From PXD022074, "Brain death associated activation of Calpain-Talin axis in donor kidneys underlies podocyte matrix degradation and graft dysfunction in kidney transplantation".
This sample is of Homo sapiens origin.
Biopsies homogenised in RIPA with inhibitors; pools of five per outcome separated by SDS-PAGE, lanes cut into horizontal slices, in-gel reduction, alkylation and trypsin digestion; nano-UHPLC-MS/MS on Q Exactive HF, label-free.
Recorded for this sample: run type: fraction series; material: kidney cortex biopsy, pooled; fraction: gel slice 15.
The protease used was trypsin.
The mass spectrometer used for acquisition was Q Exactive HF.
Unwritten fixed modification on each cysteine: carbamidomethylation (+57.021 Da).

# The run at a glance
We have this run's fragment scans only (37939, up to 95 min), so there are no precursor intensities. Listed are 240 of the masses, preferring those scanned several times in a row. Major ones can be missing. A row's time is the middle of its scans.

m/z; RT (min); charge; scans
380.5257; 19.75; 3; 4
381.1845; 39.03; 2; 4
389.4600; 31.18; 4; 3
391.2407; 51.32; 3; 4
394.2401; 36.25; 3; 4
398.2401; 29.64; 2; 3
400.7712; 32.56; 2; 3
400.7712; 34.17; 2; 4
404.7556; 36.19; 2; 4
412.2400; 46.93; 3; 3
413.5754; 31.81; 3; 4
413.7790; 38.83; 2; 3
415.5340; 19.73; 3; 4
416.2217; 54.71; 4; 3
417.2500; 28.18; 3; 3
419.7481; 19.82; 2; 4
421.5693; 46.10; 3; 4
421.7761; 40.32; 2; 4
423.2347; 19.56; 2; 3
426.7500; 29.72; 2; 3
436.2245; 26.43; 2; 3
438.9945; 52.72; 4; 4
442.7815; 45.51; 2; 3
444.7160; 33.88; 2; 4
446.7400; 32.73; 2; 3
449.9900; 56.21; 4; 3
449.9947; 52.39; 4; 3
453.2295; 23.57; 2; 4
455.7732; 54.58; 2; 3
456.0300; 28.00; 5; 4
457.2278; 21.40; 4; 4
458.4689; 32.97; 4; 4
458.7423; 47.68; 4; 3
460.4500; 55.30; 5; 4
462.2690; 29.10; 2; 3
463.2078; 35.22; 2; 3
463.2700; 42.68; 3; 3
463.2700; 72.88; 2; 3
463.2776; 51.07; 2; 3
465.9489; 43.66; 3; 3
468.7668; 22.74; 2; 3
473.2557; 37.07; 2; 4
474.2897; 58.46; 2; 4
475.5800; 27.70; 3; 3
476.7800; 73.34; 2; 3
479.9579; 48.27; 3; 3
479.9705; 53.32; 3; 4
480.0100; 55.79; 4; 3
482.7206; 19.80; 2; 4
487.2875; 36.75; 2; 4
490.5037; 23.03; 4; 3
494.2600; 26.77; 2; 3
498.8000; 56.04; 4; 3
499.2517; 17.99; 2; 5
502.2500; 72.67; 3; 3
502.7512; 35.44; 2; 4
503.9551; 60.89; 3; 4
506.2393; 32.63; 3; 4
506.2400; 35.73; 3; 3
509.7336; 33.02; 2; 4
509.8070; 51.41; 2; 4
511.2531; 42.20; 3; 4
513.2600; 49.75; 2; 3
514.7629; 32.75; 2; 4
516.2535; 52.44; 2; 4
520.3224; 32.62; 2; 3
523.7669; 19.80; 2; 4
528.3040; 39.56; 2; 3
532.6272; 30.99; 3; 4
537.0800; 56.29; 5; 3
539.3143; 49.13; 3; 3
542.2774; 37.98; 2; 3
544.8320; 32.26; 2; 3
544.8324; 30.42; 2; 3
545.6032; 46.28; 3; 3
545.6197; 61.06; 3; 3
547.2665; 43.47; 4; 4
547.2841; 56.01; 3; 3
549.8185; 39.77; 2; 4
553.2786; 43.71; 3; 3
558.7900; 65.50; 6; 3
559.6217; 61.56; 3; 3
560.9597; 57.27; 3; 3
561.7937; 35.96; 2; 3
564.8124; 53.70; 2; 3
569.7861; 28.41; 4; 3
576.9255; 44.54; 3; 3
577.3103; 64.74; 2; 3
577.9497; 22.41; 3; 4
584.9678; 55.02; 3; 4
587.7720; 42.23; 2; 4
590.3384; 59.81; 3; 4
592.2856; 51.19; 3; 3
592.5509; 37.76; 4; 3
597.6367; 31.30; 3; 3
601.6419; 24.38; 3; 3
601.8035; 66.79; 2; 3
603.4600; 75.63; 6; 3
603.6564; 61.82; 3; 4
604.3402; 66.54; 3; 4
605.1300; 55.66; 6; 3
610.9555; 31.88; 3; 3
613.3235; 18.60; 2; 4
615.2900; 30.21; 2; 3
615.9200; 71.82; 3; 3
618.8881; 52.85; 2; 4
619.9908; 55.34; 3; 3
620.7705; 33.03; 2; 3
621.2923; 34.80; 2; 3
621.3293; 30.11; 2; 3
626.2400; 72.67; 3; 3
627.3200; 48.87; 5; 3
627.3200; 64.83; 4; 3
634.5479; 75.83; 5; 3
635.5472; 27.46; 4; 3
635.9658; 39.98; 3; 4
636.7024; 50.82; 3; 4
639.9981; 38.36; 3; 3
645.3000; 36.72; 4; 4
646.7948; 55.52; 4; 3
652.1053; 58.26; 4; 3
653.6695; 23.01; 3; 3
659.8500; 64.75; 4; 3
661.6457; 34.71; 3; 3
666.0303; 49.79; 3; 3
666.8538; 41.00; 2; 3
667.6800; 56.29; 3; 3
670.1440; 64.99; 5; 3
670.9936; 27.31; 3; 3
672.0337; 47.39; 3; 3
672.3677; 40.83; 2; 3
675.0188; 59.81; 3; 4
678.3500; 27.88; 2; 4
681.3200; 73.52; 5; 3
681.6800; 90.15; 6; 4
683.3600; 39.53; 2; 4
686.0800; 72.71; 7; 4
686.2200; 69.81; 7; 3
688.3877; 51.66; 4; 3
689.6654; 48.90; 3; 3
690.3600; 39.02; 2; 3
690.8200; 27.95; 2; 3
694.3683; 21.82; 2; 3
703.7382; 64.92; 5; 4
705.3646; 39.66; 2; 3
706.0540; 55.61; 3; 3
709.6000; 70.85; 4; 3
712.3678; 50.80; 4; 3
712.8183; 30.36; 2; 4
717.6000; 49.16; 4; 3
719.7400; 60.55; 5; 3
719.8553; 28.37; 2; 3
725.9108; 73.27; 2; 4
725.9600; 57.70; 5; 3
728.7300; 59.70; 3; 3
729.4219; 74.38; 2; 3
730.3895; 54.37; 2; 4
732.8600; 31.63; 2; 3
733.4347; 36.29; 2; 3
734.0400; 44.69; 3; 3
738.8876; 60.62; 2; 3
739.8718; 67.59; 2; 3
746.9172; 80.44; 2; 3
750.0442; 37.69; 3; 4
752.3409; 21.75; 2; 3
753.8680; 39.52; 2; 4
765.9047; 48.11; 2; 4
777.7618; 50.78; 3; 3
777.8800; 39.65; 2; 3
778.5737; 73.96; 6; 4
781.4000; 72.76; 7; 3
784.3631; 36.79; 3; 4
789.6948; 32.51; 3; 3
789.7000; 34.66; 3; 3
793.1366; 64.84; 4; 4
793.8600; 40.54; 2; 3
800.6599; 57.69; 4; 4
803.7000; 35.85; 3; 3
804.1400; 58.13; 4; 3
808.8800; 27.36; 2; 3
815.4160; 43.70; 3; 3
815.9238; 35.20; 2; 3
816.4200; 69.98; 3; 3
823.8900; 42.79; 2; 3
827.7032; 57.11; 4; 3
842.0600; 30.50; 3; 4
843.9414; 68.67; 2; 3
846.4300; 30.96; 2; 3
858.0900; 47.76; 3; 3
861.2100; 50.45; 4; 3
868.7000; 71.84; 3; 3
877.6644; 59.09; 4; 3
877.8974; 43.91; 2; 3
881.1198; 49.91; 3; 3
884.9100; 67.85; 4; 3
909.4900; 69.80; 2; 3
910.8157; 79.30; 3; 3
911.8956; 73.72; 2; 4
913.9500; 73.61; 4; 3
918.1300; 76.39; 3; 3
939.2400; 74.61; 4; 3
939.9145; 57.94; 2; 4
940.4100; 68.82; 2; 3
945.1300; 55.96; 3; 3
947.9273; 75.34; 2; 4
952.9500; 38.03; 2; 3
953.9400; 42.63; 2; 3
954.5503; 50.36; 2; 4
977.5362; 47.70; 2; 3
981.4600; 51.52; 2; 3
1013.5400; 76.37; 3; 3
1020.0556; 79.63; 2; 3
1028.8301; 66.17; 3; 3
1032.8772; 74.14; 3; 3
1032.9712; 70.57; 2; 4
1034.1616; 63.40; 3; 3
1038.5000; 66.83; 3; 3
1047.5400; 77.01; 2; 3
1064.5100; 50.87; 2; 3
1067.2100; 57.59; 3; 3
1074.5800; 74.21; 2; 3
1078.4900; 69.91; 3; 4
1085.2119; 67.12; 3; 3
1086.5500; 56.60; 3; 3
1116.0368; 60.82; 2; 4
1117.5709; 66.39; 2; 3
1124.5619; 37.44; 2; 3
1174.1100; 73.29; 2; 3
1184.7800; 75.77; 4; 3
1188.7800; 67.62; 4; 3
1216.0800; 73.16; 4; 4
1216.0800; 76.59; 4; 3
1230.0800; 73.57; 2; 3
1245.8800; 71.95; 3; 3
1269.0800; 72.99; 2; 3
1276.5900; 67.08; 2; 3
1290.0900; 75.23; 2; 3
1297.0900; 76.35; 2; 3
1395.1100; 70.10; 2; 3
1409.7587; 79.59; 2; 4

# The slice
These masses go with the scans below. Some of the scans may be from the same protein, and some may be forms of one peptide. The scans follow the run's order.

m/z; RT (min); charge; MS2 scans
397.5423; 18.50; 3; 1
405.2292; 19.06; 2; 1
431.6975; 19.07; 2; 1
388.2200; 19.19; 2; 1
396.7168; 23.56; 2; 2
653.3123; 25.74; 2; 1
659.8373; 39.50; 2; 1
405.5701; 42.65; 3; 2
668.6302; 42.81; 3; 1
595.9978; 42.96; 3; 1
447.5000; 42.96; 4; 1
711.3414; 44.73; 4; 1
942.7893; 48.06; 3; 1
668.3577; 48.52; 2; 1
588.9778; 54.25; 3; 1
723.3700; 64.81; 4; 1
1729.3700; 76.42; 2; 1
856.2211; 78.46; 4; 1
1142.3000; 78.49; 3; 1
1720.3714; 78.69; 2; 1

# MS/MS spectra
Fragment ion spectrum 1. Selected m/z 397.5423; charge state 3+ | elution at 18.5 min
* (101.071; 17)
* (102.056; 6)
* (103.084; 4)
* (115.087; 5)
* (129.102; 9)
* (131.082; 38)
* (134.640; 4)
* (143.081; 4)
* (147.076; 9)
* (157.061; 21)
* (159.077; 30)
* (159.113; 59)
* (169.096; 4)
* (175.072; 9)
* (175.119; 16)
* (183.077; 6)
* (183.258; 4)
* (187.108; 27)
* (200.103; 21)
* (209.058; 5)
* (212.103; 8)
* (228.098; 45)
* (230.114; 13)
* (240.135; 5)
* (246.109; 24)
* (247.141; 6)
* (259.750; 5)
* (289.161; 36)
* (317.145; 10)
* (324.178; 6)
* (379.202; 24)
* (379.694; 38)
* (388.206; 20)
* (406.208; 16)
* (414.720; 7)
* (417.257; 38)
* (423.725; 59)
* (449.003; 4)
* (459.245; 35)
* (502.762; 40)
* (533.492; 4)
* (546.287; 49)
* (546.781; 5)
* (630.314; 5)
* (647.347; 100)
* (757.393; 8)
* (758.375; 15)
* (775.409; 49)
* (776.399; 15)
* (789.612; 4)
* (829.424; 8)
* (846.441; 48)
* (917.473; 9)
Peptide: VSSAAQTEKGGR
Assignment confidence: almost certain
Next best: none in contention
From: Glutaryl-CoA dehydrogenase, mitochondrial (GCDH, Q92947)
Marked peaks:
ion	m/z
immonium Q	101.071
immonium E	102.056
int AA-28	115.087
int SA-28	131.082
int AA	143.081
int SS-28	147.076
int SS-18	157.061
int SA	159.077
a2	159.113
b2-18	169.096
int SS	175.072
y1	175.119
b2	187.108
int AQ	200.103
int QT-18	212.103
int SSA-18	228.098
int QT	230.114
int SSA	246.109
y3	289.161
int SSAA	317.145
y6^2	324.178
y7-18^2	379.202
y7-17^2	379.694
y7^2	388.206
y8-18^2	414.720
y4	417.257
y8^2	423.725
y9^2	459.245
y10^2	502.762
y6-17	630.314
y6	647.347
y7-18	757.393
y7-17	758.375
y7	775.409
y8-17	829.424
y8	846.441
y9	917.473

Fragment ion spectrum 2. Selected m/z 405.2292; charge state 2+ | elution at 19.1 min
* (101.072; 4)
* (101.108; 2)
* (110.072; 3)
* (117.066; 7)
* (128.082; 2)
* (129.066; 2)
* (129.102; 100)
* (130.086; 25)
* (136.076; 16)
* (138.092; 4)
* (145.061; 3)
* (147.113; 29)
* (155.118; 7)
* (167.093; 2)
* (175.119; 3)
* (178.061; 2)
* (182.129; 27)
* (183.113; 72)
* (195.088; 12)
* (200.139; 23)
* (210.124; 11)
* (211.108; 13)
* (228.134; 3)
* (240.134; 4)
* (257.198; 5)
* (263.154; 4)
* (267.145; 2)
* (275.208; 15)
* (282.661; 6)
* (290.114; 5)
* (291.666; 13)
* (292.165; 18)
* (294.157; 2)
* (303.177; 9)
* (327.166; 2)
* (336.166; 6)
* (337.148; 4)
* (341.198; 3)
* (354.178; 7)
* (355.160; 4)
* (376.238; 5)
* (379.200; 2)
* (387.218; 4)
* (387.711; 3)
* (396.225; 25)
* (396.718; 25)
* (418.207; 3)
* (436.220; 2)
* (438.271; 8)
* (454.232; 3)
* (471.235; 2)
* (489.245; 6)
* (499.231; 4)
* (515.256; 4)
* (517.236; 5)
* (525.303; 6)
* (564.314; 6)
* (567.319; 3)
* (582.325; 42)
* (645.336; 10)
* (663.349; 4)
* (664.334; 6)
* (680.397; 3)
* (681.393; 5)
Peptide: QVGSYKK
Assignment confidence: almost certain
Next best: none in contention
From: Interleukin enhancer-binding factor 2 (ILF2, Q12905)
Marked peaks:
ion	m/z
a1	101.072
immonium K	101.108
int GS-28	117.066
y1-18	129.102
y1-17	130.086
immonium Y	136.076
int GS	145.061
y1	147.113
a2	200.139
b2-18	210.124
b2-17	211.108
b2	228.134
y2-18	257.198
y4^2	263.154
b3-18	267.145
y2	275.208
y5-18^2	282.661
y5^2	291.666
int YK	292.165
y6^2	341.198
b4-18	354.178
b4-17	355.160
int SYK	379.200
parent-18^2	396.225
parent-17^2	396.718
int GSYK	436.220
y3	438.271
b5-18	517.236
y4	525.303
y5-18	564.314
y5	582.325
b6-18	645.336
b6	663.349
y6	681.393

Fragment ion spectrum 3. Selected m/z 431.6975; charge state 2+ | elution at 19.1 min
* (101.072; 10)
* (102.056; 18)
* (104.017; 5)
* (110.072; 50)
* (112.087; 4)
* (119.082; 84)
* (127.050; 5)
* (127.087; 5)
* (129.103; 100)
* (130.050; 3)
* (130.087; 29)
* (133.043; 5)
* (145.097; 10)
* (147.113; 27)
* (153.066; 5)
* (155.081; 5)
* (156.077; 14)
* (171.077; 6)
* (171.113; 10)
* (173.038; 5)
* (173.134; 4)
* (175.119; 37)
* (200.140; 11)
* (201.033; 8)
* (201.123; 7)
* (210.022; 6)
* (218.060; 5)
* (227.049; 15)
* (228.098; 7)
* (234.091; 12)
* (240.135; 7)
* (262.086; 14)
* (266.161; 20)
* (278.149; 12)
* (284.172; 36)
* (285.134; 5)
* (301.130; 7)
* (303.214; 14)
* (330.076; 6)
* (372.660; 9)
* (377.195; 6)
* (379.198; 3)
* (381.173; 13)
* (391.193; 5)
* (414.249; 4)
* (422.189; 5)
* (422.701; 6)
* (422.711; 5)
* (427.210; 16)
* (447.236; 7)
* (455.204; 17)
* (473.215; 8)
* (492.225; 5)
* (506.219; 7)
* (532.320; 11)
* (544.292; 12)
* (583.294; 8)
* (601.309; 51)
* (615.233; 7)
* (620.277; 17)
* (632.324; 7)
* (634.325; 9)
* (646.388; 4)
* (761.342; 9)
Peptide: TCGPYHK
Assignment confidence: almost certain
Next best: none in contention
From: Large ribosomal subunit protein mL38 (MRPL38, Q96DV4)
Marked peaks:
ion	m/z
immonium H	110.072
y1-18	129.103
y1-17	130.087
immonium C(cam)	133.043
y1	147.113
a2	234.091
b2	262.086
y2-18	266.161
y2	284.172
y6-17^2	372.660
y6^2	381.173
y3	447.236
int GPYH	455.204
y4	544.292
y5	601.309
y6	761.342

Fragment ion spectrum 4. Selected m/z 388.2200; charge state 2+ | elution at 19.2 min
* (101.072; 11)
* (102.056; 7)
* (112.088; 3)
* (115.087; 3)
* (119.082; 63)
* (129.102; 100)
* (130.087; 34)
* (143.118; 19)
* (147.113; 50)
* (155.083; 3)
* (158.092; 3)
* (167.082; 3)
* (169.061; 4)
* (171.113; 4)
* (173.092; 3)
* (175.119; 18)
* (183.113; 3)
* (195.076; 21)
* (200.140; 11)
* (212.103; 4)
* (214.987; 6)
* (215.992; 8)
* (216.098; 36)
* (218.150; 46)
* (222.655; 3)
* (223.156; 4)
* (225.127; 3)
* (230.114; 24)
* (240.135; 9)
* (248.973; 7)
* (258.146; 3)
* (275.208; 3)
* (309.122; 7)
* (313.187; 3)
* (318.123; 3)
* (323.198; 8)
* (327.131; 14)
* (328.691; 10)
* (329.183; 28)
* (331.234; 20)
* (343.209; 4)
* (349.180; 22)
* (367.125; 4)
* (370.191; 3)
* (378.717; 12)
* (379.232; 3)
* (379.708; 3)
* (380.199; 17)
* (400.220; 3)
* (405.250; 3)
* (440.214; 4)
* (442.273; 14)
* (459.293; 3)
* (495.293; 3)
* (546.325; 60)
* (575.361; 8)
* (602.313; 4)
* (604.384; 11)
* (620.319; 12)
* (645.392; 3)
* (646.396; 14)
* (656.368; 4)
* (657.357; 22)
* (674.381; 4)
Peptide: TQSQLAK
Assignment confidence: almost certain
Next best: none in contention
From: Glutaryl-CoA dehydrogenase, mitochondrial (GCDH, Q92947)
Marked peaks:
ion	m/z
immonium Q	101.072
y1-18	129.102
y1-17	130.087
y1	147.113
y2-18	200.140
b2-18	212.103
y2	218.150
b2	230.114
int QLA	313.187
y6-18^2	328.691
y6-17^2	329.183
y3	331.234
parent-17^2	379.708
int SQLA	400.220
y4	459.293
y5	546.325
y6-18	656.368
y6-17	657.357
y6	674.381

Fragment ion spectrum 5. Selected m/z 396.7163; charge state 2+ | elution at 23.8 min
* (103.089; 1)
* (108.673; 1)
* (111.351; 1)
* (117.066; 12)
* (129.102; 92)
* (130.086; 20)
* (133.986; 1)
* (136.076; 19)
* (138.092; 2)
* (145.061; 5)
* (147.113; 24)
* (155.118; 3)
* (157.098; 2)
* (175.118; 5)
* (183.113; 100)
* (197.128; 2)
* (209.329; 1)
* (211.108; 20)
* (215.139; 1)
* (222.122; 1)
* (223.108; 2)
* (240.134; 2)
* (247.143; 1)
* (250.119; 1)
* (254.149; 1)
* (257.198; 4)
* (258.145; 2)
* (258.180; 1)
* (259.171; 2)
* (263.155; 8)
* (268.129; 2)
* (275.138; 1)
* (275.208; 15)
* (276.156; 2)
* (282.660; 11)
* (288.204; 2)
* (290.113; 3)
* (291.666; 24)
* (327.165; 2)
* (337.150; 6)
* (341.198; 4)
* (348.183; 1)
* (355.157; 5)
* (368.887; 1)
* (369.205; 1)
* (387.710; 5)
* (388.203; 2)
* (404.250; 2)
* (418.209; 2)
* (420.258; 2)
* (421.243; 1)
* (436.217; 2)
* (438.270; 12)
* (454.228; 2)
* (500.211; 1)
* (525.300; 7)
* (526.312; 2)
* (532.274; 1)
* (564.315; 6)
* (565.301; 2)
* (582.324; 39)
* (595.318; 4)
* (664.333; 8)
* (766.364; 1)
Compared with scan 2, the neutral mass is about 17.03 Da lighter. Recurring here: scan 2's y1, y2, y3, y4, y4^2, y5, y5^2 and y6^2. Moved by the same mass: that scan's b2 to 211.108.
Peptide: [Gln->pyro-Glu]-QVGSYKK
Assignment confidence: almost certain
Next best: none in contention
From: Interleukin enhancer-binding factor 2 (ILF2, Q12905)
Marked peaks:
ion	m/z
int GS-28	117.066
y1-18	129.102
y1-17	130.086
immonium Y	136.076
int GS	145.061
y1	147.113
int VG	157.098
a2	183.113
b2	211.108
a3	240.134
b3-18	250.119
y4-18^2	254.149
y2-18	257.198
y2-17	258.180
y4^2	263.155
b3	268.129
y2	275.208
y5-18^2	282.660
y5^2	291.666
a4	327.165
b4-18	337.150
y6^2	341.198
b4	355.157
parent-18^2	387.710
parent-17^2	388.203
y3-18	420.258
y3-17	421.243
int GSYK	436.217
y3	438.270
b5-18	500.211
y4	525.300
y5-18	564.315
y5-17	565.301
y5	582.324

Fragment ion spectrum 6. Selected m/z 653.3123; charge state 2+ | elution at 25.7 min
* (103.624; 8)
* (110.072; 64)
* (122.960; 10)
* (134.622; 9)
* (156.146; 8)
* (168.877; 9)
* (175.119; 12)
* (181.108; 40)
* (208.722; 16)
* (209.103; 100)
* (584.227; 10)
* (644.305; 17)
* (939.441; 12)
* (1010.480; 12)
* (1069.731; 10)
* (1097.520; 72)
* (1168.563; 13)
Peptide: HASASIGGSEAYR
Assignment confidence: highly likely
Next best: none in contention
From: Peptide chain release factor 1-like, mitochondrial (MTRF1L, Q9UGC7)
Marked peaks:
ion	m/z
immonium H	110.072
y1	175.119
a2	181.108
b2	209.103
parent-18^2	644.305
y9	939.441
y10	1010.480
y11	1097.520
y12	1168.563

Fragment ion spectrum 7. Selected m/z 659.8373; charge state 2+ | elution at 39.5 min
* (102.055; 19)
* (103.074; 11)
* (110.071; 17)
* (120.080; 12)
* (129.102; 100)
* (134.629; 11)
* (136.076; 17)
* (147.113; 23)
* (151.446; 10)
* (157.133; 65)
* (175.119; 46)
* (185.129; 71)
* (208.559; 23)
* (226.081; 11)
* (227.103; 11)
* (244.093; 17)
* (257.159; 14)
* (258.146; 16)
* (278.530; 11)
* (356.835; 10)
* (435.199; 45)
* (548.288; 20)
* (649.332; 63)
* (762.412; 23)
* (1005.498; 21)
Peptide: LAENEITLCQK
Assignment confidence: almost certain
Next best: none in contention
From: Peptide chain release factor 1-like, mitochondrial (MTRF1L, Q9UGC7)
Marked peaks:
ion	m/z
immonium E	102.055
y1-18	129.102
y1	147.113
a2	157.133
b2	185.129
int EN-18	226.081
int EN	244.093
y2-18	257.159
y2-17	258.146
y3	435.199
y4	548.288
y5	649.332
y6	762.412
y8	1005.498

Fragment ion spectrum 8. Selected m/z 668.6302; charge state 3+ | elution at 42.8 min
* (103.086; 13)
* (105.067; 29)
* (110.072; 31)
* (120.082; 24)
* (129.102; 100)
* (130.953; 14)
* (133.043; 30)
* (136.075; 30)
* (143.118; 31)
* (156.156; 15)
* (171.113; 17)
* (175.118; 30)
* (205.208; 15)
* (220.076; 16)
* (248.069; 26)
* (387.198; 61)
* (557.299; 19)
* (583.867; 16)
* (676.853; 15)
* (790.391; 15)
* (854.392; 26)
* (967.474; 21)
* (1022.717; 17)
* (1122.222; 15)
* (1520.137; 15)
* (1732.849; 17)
Peptide: SCCTSVNEVICHGIPDR
Assignment confidence: highly likely
Next best: none in contention
From: Methionine aminopeptidase 1 (METAP1, P53582)
Marked peaks:
ion	m/z
immonium H	110.072
immonium C(cam)	133.043
y1	175.118
a2	220.076
b2	248.069
y3	387.198
y5	557.299
y7	854.392
y8	967.474

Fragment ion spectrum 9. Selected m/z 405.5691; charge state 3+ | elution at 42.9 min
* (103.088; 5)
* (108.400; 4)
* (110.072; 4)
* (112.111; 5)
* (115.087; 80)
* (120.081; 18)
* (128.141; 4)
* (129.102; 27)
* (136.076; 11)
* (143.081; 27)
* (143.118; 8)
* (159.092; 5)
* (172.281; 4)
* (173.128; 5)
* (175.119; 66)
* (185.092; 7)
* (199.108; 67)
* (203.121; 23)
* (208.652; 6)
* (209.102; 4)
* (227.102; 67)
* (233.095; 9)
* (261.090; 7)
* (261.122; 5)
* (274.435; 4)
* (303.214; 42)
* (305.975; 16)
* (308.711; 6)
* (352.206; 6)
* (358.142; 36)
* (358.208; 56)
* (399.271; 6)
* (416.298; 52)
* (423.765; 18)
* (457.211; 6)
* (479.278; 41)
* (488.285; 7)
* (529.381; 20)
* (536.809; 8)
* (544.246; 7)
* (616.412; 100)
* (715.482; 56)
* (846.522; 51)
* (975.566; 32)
Peptide: AAPEMVSLLKR
Assignment confidence: almost certain
Next best: none in contention
From: Glutaryl-CoA dehydrogenase, mitochondrial (GCDH, Q92947)
Marked peaks:
ion	m/z
a2	115.087
b2	143.081
y1	175.119
int PE-28	199.108
y3^2	208.652
int PE	227.102
int EM-28	233.095
int EM	261.090
y2	303.214
y5^2	308.711
int PEM	358.142
y9^3	358.208
y3-17	399.271
y3	416.298
y7^2	423.765
int PEMV	457.211
y8-18^2	479.278
y8^2	488.285
y4	529.381
y9^2	536.809
int PEMVS	544.246
y5	616.412
y6	715.482
y7	846.522
y8	975.566

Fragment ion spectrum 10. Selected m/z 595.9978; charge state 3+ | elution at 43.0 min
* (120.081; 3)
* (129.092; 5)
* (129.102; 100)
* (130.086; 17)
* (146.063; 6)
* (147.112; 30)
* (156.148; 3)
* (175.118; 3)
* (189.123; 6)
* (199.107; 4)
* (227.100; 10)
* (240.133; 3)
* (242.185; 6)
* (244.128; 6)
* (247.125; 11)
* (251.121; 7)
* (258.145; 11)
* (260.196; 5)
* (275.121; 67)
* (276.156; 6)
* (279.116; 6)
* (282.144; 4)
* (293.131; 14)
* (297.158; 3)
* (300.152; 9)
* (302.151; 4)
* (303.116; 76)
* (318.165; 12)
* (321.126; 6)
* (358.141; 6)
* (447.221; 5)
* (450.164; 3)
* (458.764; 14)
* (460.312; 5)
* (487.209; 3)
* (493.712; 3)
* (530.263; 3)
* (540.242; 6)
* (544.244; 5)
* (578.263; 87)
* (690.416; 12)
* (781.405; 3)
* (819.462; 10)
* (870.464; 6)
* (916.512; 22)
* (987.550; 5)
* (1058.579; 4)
Peptide: LKDQDKAAPEMVSLLK
Assignment confidence: almost certain
Next best: none in contention
From: Glutaryl-CoA dehydrogenase, mitochondrial (GCDH, Q92947)
Marked peaks:
ion	m/z
y1-18	129.102
y1-17	130.086
y1	147.112
int AAP	240.133
b2	242.185
y2	260.196
int PEM	358.141
y8^2	458.764
y4	460.312
int KDQD	487.209
int PEMVS	544.244
y6	690.416
y7	819.462
b8	870.464
y8	916.512
y9	987.550
y10	1058.579

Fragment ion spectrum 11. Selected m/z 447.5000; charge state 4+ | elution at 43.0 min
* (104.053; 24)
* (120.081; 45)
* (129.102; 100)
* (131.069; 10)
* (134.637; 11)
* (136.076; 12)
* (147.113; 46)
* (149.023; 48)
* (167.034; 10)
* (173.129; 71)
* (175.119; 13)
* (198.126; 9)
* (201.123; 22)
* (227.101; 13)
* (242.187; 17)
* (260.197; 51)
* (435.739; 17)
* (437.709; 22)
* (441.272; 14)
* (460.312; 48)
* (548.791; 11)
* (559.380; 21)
Peptide: LKDQDKAAPEMVSLLK at M+1
Assignment confidence: highly likely
Next best: none in contention
From: Glutaryl-CoA dehydrogenase, mitochondrial (GCDH, Q92947)
Marked peaks:
ion	m/z
immonium M	104.053
y1-18	129.102
y1	147.113
b2	242.187
y2	260.197
b8^2	435.739
y4	460.312
b10^2	548.791
y5	559.380

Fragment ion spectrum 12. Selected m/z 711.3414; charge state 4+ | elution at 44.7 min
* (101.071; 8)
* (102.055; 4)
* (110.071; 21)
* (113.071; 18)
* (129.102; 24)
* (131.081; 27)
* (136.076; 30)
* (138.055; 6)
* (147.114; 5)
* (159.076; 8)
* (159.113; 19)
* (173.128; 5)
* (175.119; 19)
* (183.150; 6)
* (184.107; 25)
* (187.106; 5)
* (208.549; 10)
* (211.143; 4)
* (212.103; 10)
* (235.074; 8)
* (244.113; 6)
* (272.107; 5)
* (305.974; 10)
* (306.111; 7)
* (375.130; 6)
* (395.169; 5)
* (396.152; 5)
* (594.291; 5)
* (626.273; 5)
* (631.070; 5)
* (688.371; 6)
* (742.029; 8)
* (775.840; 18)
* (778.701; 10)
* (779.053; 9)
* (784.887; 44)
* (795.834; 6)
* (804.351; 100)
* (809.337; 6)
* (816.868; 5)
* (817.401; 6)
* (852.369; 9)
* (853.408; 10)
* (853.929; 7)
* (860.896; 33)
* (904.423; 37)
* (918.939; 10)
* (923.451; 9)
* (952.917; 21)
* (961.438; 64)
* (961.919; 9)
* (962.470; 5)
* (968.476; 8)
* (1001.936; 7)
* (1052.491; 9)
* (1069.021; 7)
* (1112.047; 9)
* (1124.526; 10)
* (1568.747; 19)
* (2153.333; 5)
Peptide: SAM[Oxidation]SVQSSLVMHPIYAYGSEEQRQK
Assignment confidence: highly likely
Next best: none in contention
From: Glutaryl-CoA dehydrogenase, mitochondrial (GCDH, Q92947)
Marked peaks:
ion	m/z
immonium Q	101.071
immonium E	102.055
immonium H	110.071
y1-18	129.102
a2	131.081
immonium Y	136.076
y1	147.114
b2	159.076
b3	306.111
b4-18	375.130
y5	688.371
y13^2	784.887
y6	817.401
y14^2	853.408
y15^2	918.939
b18-17^2	961.438
y16^2	968.476
y19^2	1112.047
y9	1124.526
y13	1568.747

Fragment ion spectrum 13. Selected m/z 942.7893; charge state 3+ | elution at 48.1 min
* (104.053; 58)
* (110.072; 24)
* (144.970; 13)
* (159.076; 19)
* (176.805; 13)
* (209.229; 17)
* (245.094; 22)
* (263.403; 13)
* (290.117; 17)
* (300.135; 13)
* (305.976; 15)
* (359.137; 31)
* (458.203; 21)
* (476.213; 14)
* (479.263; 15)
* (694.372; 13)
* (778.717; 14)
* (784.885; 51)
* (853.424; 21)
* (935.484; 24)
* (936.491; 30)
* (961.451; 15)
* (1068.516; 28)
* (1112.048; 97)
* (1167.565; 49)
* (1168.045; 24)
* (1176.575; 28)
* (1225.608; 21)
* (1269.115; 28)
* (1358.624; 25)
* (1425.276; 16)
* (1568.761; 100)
Compared with scan 12, this peptide measures about 15.99 Da lighter. Recurring here: that scan's b2, y13, y13^2, y14^2 and y19^2. Moved by the same mass: scan 12's b3 to 290.117.
Peptide: SAMSVQSSLVMHPIYAYGSEEQRQK
Assignment confidence: highly likely
Next best: none in contention
From: Glutaryl-CoA dehydrogenase, mitochondrial (GCDH, Q92947)
Marked peaks:
ion	m/z
immonium M	104.053
immonium H	110.072
b2	159.076
b3	290.117
b4-18	359.137
b5-18	458.203
b5	476.213
y13^2	784.885
y14^2	853.424
y8	961.451
y18^2	1068.516
y19^2	1112.048
y20-17^2	1167.565
y21^2	1225.608
y22^2	1269.115
y11	1358.624
y13	1568.761

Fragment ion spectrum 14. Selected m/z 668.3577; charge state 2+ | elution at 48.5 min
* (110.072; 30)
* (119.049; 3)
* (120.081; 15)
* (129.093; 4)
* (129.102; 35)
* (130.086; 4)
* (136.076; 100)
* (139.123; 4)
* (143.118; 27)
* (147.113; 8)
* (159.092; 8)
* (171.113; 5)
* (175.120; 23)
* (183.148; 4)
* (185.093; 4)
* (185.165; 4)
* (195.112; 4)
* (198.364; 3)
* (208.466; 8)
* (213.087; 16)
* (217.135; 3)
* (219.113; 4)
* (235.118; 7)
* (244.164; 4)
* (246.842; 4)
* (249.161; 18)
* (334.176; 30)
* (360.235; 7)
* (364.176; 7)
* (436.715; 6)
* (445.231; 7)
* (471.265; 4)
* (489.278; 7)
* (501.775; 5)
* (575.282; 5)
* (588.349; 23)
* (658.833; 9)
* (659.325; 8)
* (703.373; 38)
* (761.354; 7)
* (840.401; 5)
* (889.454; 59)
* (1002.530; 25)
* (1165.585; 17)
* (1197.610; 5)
Peptide: GIYLWDVEGRK
Assignment confidence: almost certain
Next best: none in contention
From: Ornithine aminotransferase, mitochondrial (OAT, P04181)
Marked peaks:
ion	m/z
y1-18	129.102
y1-17	130.086
immonium Y	136.076
a2	143.118
y1	147.113
immonium W	159.092
b2	171.113
b3	334.176
y3	360.235
y7-17^2	436.715
y7^2	445.231
y4-18	471.265
y4	489.278
y8^2	501.775
y5	588.349
y6	703.373
y7	889.454
y8	1002.530
y9	1165.585

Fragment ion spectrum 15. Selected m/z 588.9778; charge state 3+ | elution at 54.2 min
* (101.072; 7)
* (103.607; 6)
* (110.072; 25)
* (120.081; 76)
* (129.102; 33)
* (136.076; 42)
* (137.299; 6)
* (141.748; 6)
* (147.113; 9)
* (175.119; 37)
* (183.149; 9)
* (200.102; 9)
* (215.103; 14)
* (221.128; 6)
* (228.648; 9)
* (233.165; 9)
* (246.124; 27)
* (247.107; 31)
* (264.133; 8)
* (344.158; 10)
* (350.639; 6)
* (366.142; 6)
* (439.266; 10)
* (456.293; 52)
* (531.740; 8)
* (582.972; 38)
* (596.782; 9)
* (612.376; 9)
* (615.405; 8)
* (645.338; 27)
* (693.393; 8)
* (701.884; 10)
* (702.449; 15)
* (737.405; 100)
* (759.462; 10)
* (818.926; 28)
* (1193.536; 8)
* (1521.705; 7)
Peptide: QYALDRMQFGVPLAR
Assignment confidence: almost certain
Next best: none in contention
From: Glutaryl-CoA dehydrogenase, mitochondrial (GCDH, Q92947)
Marked peaks:
ion	m/z
a1	101.072
immonium F	120.081
immonium Y	136.076
y1	175.119
y4^2	228.648
a2	264.133
y4-17	439.266
y4	456.293
parent-18^3	582.972
b10-18^2	596.782
y6	612.376
y11^2	645.338
y12^2	701.884
y13^2	737.405
y7	759.462
y14^2	818.926
b10-17	1193.536

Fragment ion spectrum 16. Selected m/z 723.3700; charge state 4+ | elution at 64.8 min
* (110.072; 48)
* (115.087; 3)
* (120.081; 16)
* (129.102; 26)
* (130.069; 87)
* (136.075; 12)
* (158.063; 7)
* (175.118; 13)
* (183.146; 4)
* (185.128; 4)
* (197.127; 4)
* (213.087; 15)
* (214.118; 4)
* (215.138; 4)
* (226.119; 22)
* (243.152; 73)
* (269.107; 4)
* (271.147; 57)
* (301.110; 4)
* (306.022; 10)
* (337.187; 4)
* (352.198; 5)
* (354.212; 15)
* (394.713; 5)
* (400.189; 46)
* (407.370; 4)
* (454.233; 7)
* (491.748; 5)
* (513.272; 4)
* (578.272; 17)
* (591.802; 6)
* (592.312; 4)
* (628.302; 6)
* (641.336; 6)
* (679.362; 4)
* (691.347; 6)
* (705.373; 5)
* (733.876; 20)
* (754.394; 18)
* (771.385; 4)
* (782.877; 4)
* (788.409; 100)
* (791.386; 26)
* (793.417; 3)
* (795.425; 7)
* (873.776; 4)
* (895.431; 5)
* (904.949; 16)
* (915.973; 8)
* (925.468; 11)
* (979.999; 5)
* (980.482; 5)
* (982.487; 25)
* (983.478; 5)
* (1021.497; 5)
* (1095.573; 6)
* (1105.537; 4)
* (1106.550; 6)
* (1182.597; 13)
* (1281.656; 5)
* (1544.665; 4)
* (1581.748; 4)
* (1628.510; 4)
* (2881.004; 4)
Peptide: no peptide assigned

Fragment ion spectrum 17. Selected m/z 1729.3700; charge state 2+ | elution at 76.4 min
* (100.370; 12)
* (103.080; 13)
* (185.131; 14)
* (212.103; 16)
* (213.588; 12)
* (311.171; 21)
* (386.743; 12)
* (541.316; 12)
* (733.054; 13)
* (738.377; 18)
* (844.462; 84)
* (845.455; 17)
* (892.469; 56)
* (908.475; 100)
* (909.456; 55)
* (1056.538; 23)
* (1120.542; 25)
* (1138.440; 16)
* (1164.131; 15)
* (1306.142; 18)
Peptide: ALQDPNVAAFMVEPIQGEAGVVVPDPGYLM[Oxidation]GVR at M+2
Assignment confidence: about even
Next best: none in contention
From: Ornithine aminotransferase, mitochondrial (OAT, P04181), if the peptide is right
Marked peaks:
ion	m/z
b2	185.131
int PNV	311.171
b7	738.377
y8-64	844.462
y8	908.475
y10	1120.542

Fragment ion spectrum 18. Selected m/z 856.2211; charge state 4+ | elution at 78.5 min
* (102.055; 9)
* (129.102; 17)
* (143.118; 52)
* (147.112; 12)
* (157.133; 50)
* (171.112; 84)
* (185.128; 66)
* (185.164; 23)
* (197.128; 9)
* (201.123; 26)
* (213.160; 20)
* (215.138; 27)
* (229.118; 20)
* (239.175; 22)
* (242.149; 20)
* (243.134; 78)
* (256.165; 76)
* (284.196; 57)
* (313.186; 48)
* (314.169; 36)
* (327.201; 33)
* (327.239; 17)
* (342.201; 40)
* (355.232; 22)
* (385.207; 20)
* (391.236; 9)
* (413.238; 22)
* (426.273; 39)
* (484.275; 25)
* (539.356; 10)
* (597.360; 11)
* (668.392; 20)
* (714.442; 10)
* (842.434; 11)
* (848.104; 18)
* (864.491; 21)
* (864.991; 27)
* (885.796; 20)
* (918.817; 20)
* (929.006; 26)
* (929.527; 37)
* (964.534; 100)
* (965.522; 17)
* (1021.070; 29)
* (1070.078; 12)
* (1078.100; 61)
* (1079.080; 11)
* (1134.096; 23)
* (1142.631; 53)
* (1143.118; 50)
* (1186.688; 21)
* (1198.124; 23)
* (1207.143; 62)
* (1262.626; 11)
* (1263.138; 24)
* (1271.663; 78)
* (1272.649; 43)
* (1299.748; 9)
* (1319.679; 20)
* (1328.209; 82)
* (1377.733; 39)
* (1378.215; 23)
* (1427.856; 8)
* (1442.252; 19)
Peptide: VAIAALEVLEEENLAENADKLGIILRNELMK
Assignment confidence: almost certain
Next best: none in contention
From: Ornithine aminotransferase, mitochondrial (OAT, P04181)
Marked peaks:
ion	m/z
immonium E	102.055
y1-18	129.102
a2	143.118
y1	147.112
int AI-28	157.133
b2	171.112
int AI	185.128
int VL-28	185.164
int EV-28	201.123
int VL	213.160
int LE-28	215.138
int EV	229.118
int LE	243.134
int AIA	256.165
b3	284.196
int ALE	314.169
int AIAA	327.201
a4	327.239
int LEV	342.201
b4	355.232
int AALE	385.207
y3	391.236
int ALEV	413.238
b5	426.273
b6	539.356
b7	668.392
y12^2	714.442
y22^3	848.104
y15^2	864.491
y15^2 13C	864.991
y23^3	885.796
y24^3	918.817
y16^2	929.006
y17^2	964.534
y18^2	1021.070
y19^2	1078.100
y20-17^2	1134.096
y20^2	1142.631
y10	1186.688
y21-18^2	1198.124
y21^2	1207.143
y22-17^2	1263.138
y22^2	1271.663
y23-17^2	1319.679
y23^2	1328.209
y24^2	1377.733
y12	1427.856
y25^2	1442.252

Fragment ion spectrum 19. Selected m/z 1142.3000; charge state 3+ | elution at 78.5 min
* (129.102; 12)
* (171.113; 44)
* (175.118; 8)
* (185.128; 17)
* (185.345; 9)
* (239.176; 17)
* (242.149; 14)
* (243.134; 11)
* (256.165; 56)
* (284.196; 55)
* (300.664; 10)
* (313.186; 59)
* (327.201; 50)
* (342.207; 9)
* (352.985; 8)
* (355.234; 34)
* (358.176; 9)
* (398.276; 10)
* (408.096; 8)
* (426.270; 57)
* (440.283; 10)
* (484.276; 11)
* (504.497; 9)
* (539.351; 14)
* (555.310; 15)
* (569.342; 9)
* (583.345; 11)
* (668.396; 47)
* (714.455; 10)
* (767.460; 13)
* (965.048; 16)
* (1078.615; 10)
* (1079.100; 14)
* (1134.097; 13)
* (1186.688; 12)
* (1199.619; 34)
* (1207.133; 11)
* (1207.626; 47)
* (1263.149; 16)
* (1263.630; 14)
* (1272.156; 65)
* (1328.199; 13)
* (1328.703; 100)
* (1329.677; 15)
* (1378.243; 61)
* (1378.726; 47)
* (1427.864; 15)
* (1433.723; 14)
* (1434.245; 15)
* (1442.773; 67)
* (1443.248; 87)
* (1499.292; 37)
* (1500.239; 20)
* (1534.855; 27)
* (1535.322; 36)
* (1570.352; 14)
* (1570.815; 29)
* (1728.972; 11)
Peptide: VAIAALEVLEEENLAEN[Deamidated]ADKLGIILRNELMK at M+2
Assignment confidence: about even
Next best: VAIAALEVLEEEN[Deamidated]LAENADKLGIILRNELMK at M+2 [about even]
From: Ornithine aminotransferase, mitochondrial (OAT, P04181)
Marked peaks under the best match:
ion	m/z
y1-18	129.102
b2	171.113
int AI	185.128
int LE	243.134
int AIA	256.165
b3	284.196
int AIAA	327.201
b4	355.234
a5	398.276
b5	426.270
b6	539.351
b7	668.396
y12^2	714.455
b8	767.460
y20-18^2	1134.097
y10	1186.688
y21^2	1207.626
y22-18^2	1263.149
y22-17^2	1263.630
y22^2	1272.156
y23^2	1328.703
y24^2	1378.243
y12	1427.864
y25-18^2	1433.723
y25-17^2	1434.245
y25^2	1442.773
y26^2	1499.292
y28^2	1570.352
y15	1728.972

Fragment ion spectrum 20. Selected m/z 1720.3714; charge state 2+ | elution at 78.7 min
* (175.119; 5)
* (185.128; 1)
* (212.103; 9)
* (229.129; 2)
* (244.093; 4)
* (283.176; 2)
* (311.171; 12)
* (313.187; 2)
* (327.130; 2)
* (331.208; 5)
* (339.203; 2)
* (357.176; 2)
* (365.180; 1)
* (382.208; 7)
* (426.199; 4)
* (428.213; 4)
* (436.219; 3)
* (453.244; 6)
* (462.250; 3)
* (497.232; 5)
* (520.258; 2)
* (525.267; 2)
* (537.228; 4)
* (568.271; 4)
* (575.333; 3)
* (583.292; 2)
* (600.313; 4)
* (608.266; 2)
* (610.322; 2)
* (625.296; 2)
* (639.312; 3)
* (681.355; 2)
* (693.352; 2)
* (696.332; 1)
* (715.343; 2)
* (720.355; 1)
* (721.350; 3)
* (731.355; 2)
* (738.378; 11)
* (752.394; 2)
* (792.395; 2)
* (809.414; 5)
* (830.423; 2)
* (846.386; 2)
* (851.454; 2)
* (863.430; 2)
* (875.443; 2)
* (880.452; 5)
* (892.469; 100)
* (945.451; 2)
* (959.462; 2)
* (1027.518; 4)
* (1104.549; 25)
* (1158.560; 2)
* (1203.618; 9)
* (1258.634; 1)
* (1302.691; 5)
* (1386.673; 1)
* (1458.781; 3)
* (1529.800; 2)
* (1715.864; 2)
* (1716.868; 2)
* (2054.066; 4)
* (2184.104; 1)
Peptide: ALQDPNVAAFMVEPIQGEAGVVVPDPGYLMGVR
Assignment confidence: almost certain
Next best: none in contention
From: Ornithine aminotransferase, mitochondrial (OAT, P04181)
Marked peaks:
ion	m/z
y1	175.119
b2	185.128
int PN	212.103
int QD	244.093
int PNV	311.171
b3	313.187
int DPN	327.130
y3	331.208
int PIQ	339.203
int LQD	357.176
int PNVA	382.208
int DPNV	426.199
b4	428.213
int PNVAA	453.244
y4	462.250
b5	525.267
y5	575.333
int PNVAAF	600.313
b6	639.312
b7-17	721.350
b7	738.378
b8-17	792.395
b8	809.414
b9-17	863.430
y8-17	875.443
b9	880.452
y8	892.469
b10	1027.518
y10	1104.549
b11	1158.560
y11	1203.618
y12	1302.691
b13	1386.673
y14	1458.781
y15	1529.800
y17	1715.864
y17 13C	1716.868
y20	2054.066

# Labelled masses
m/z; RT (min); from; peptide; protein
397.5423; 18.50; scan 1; VSSAAQTEKGGR; GCDH
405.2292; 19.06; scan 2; QVGSYKK; ILF2
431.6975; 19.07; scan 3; TCGPYHK; MRPL38
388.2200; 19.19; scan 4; TQSQLAK; GCDH
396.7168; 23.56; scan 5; [Gln->pyro-Glu]-QVGSYKK; ILF2
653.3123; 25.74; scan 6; HASASIGGSEAYR; MTRF1L
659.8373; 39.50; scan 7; LAENEITLCQK; MTRF1L
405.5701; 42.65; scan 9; AAPEMVSLLKR; GCDH
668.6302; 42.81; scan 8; SCCTSVNEVICHGIPDR; METAP1
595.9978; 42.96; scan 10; LKDQDKAAPEMVSLLK; GCDH
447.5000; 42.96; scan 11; LKDQDKAAPEMVSLLK at M+1; GCDH
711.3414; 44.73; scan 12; SAM[Oxidation]SVQSSLVMHPIYAYGSEEQRQK; GCDH
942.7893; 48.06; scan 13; SAMSVQSSLVMHPIYAYGSEEQRQK; GCDH
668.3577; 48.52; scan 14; GIYLWDVEGRK; OAT
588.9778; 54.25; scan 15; QYALDRMQFGVPLAR; GCDH
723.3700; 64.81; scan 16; not assigned; -
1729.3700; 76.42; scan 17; ALQDPNVAAFMVEPIQGEAGVVVPDPGYLM[Oxidation]GVR at M+2 (only a guess); OAT, if the peptide is right
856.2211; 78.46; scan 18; VAIAALEVLEEENLAENADKLGIILRNELMK; OAT
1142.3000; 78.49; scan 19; VAIAALEVLEEENLAEN[Deamidated]ADKLGIILRNELMK at M+2 (uncertain); OAT
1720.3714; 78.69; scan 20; ALQDPNVAAFMVEPIQGEAGVVVPDPGYLMGVR; OAT

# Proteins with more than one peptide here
- Scans 1, 4, 9, 10, 11, 12, 13 and 15: 6 peptides of Glutaryl-CoA dehydrogenase, mitochondrial (GCDH, Q92947). These scans cover residues 24-42, 139-163, 314-328 and 356-372 of its 438 residues.
- Scans 6 and 7: 2 peptides of Peptide chain release factor 1-like, mitochondrial (MTRF1L, Q9UGC7). These scans cover residues 95-105 and 179-191 of its 380 residues.
- Scans 14, 18, 19 and 20: 3 peptides of Ornithine aminotransferase, mitochondrial (OAT, P04181). These scans cover residues 67-77, 218-250 and 332-362 of its 439 residues. Scan 17 may belong here too.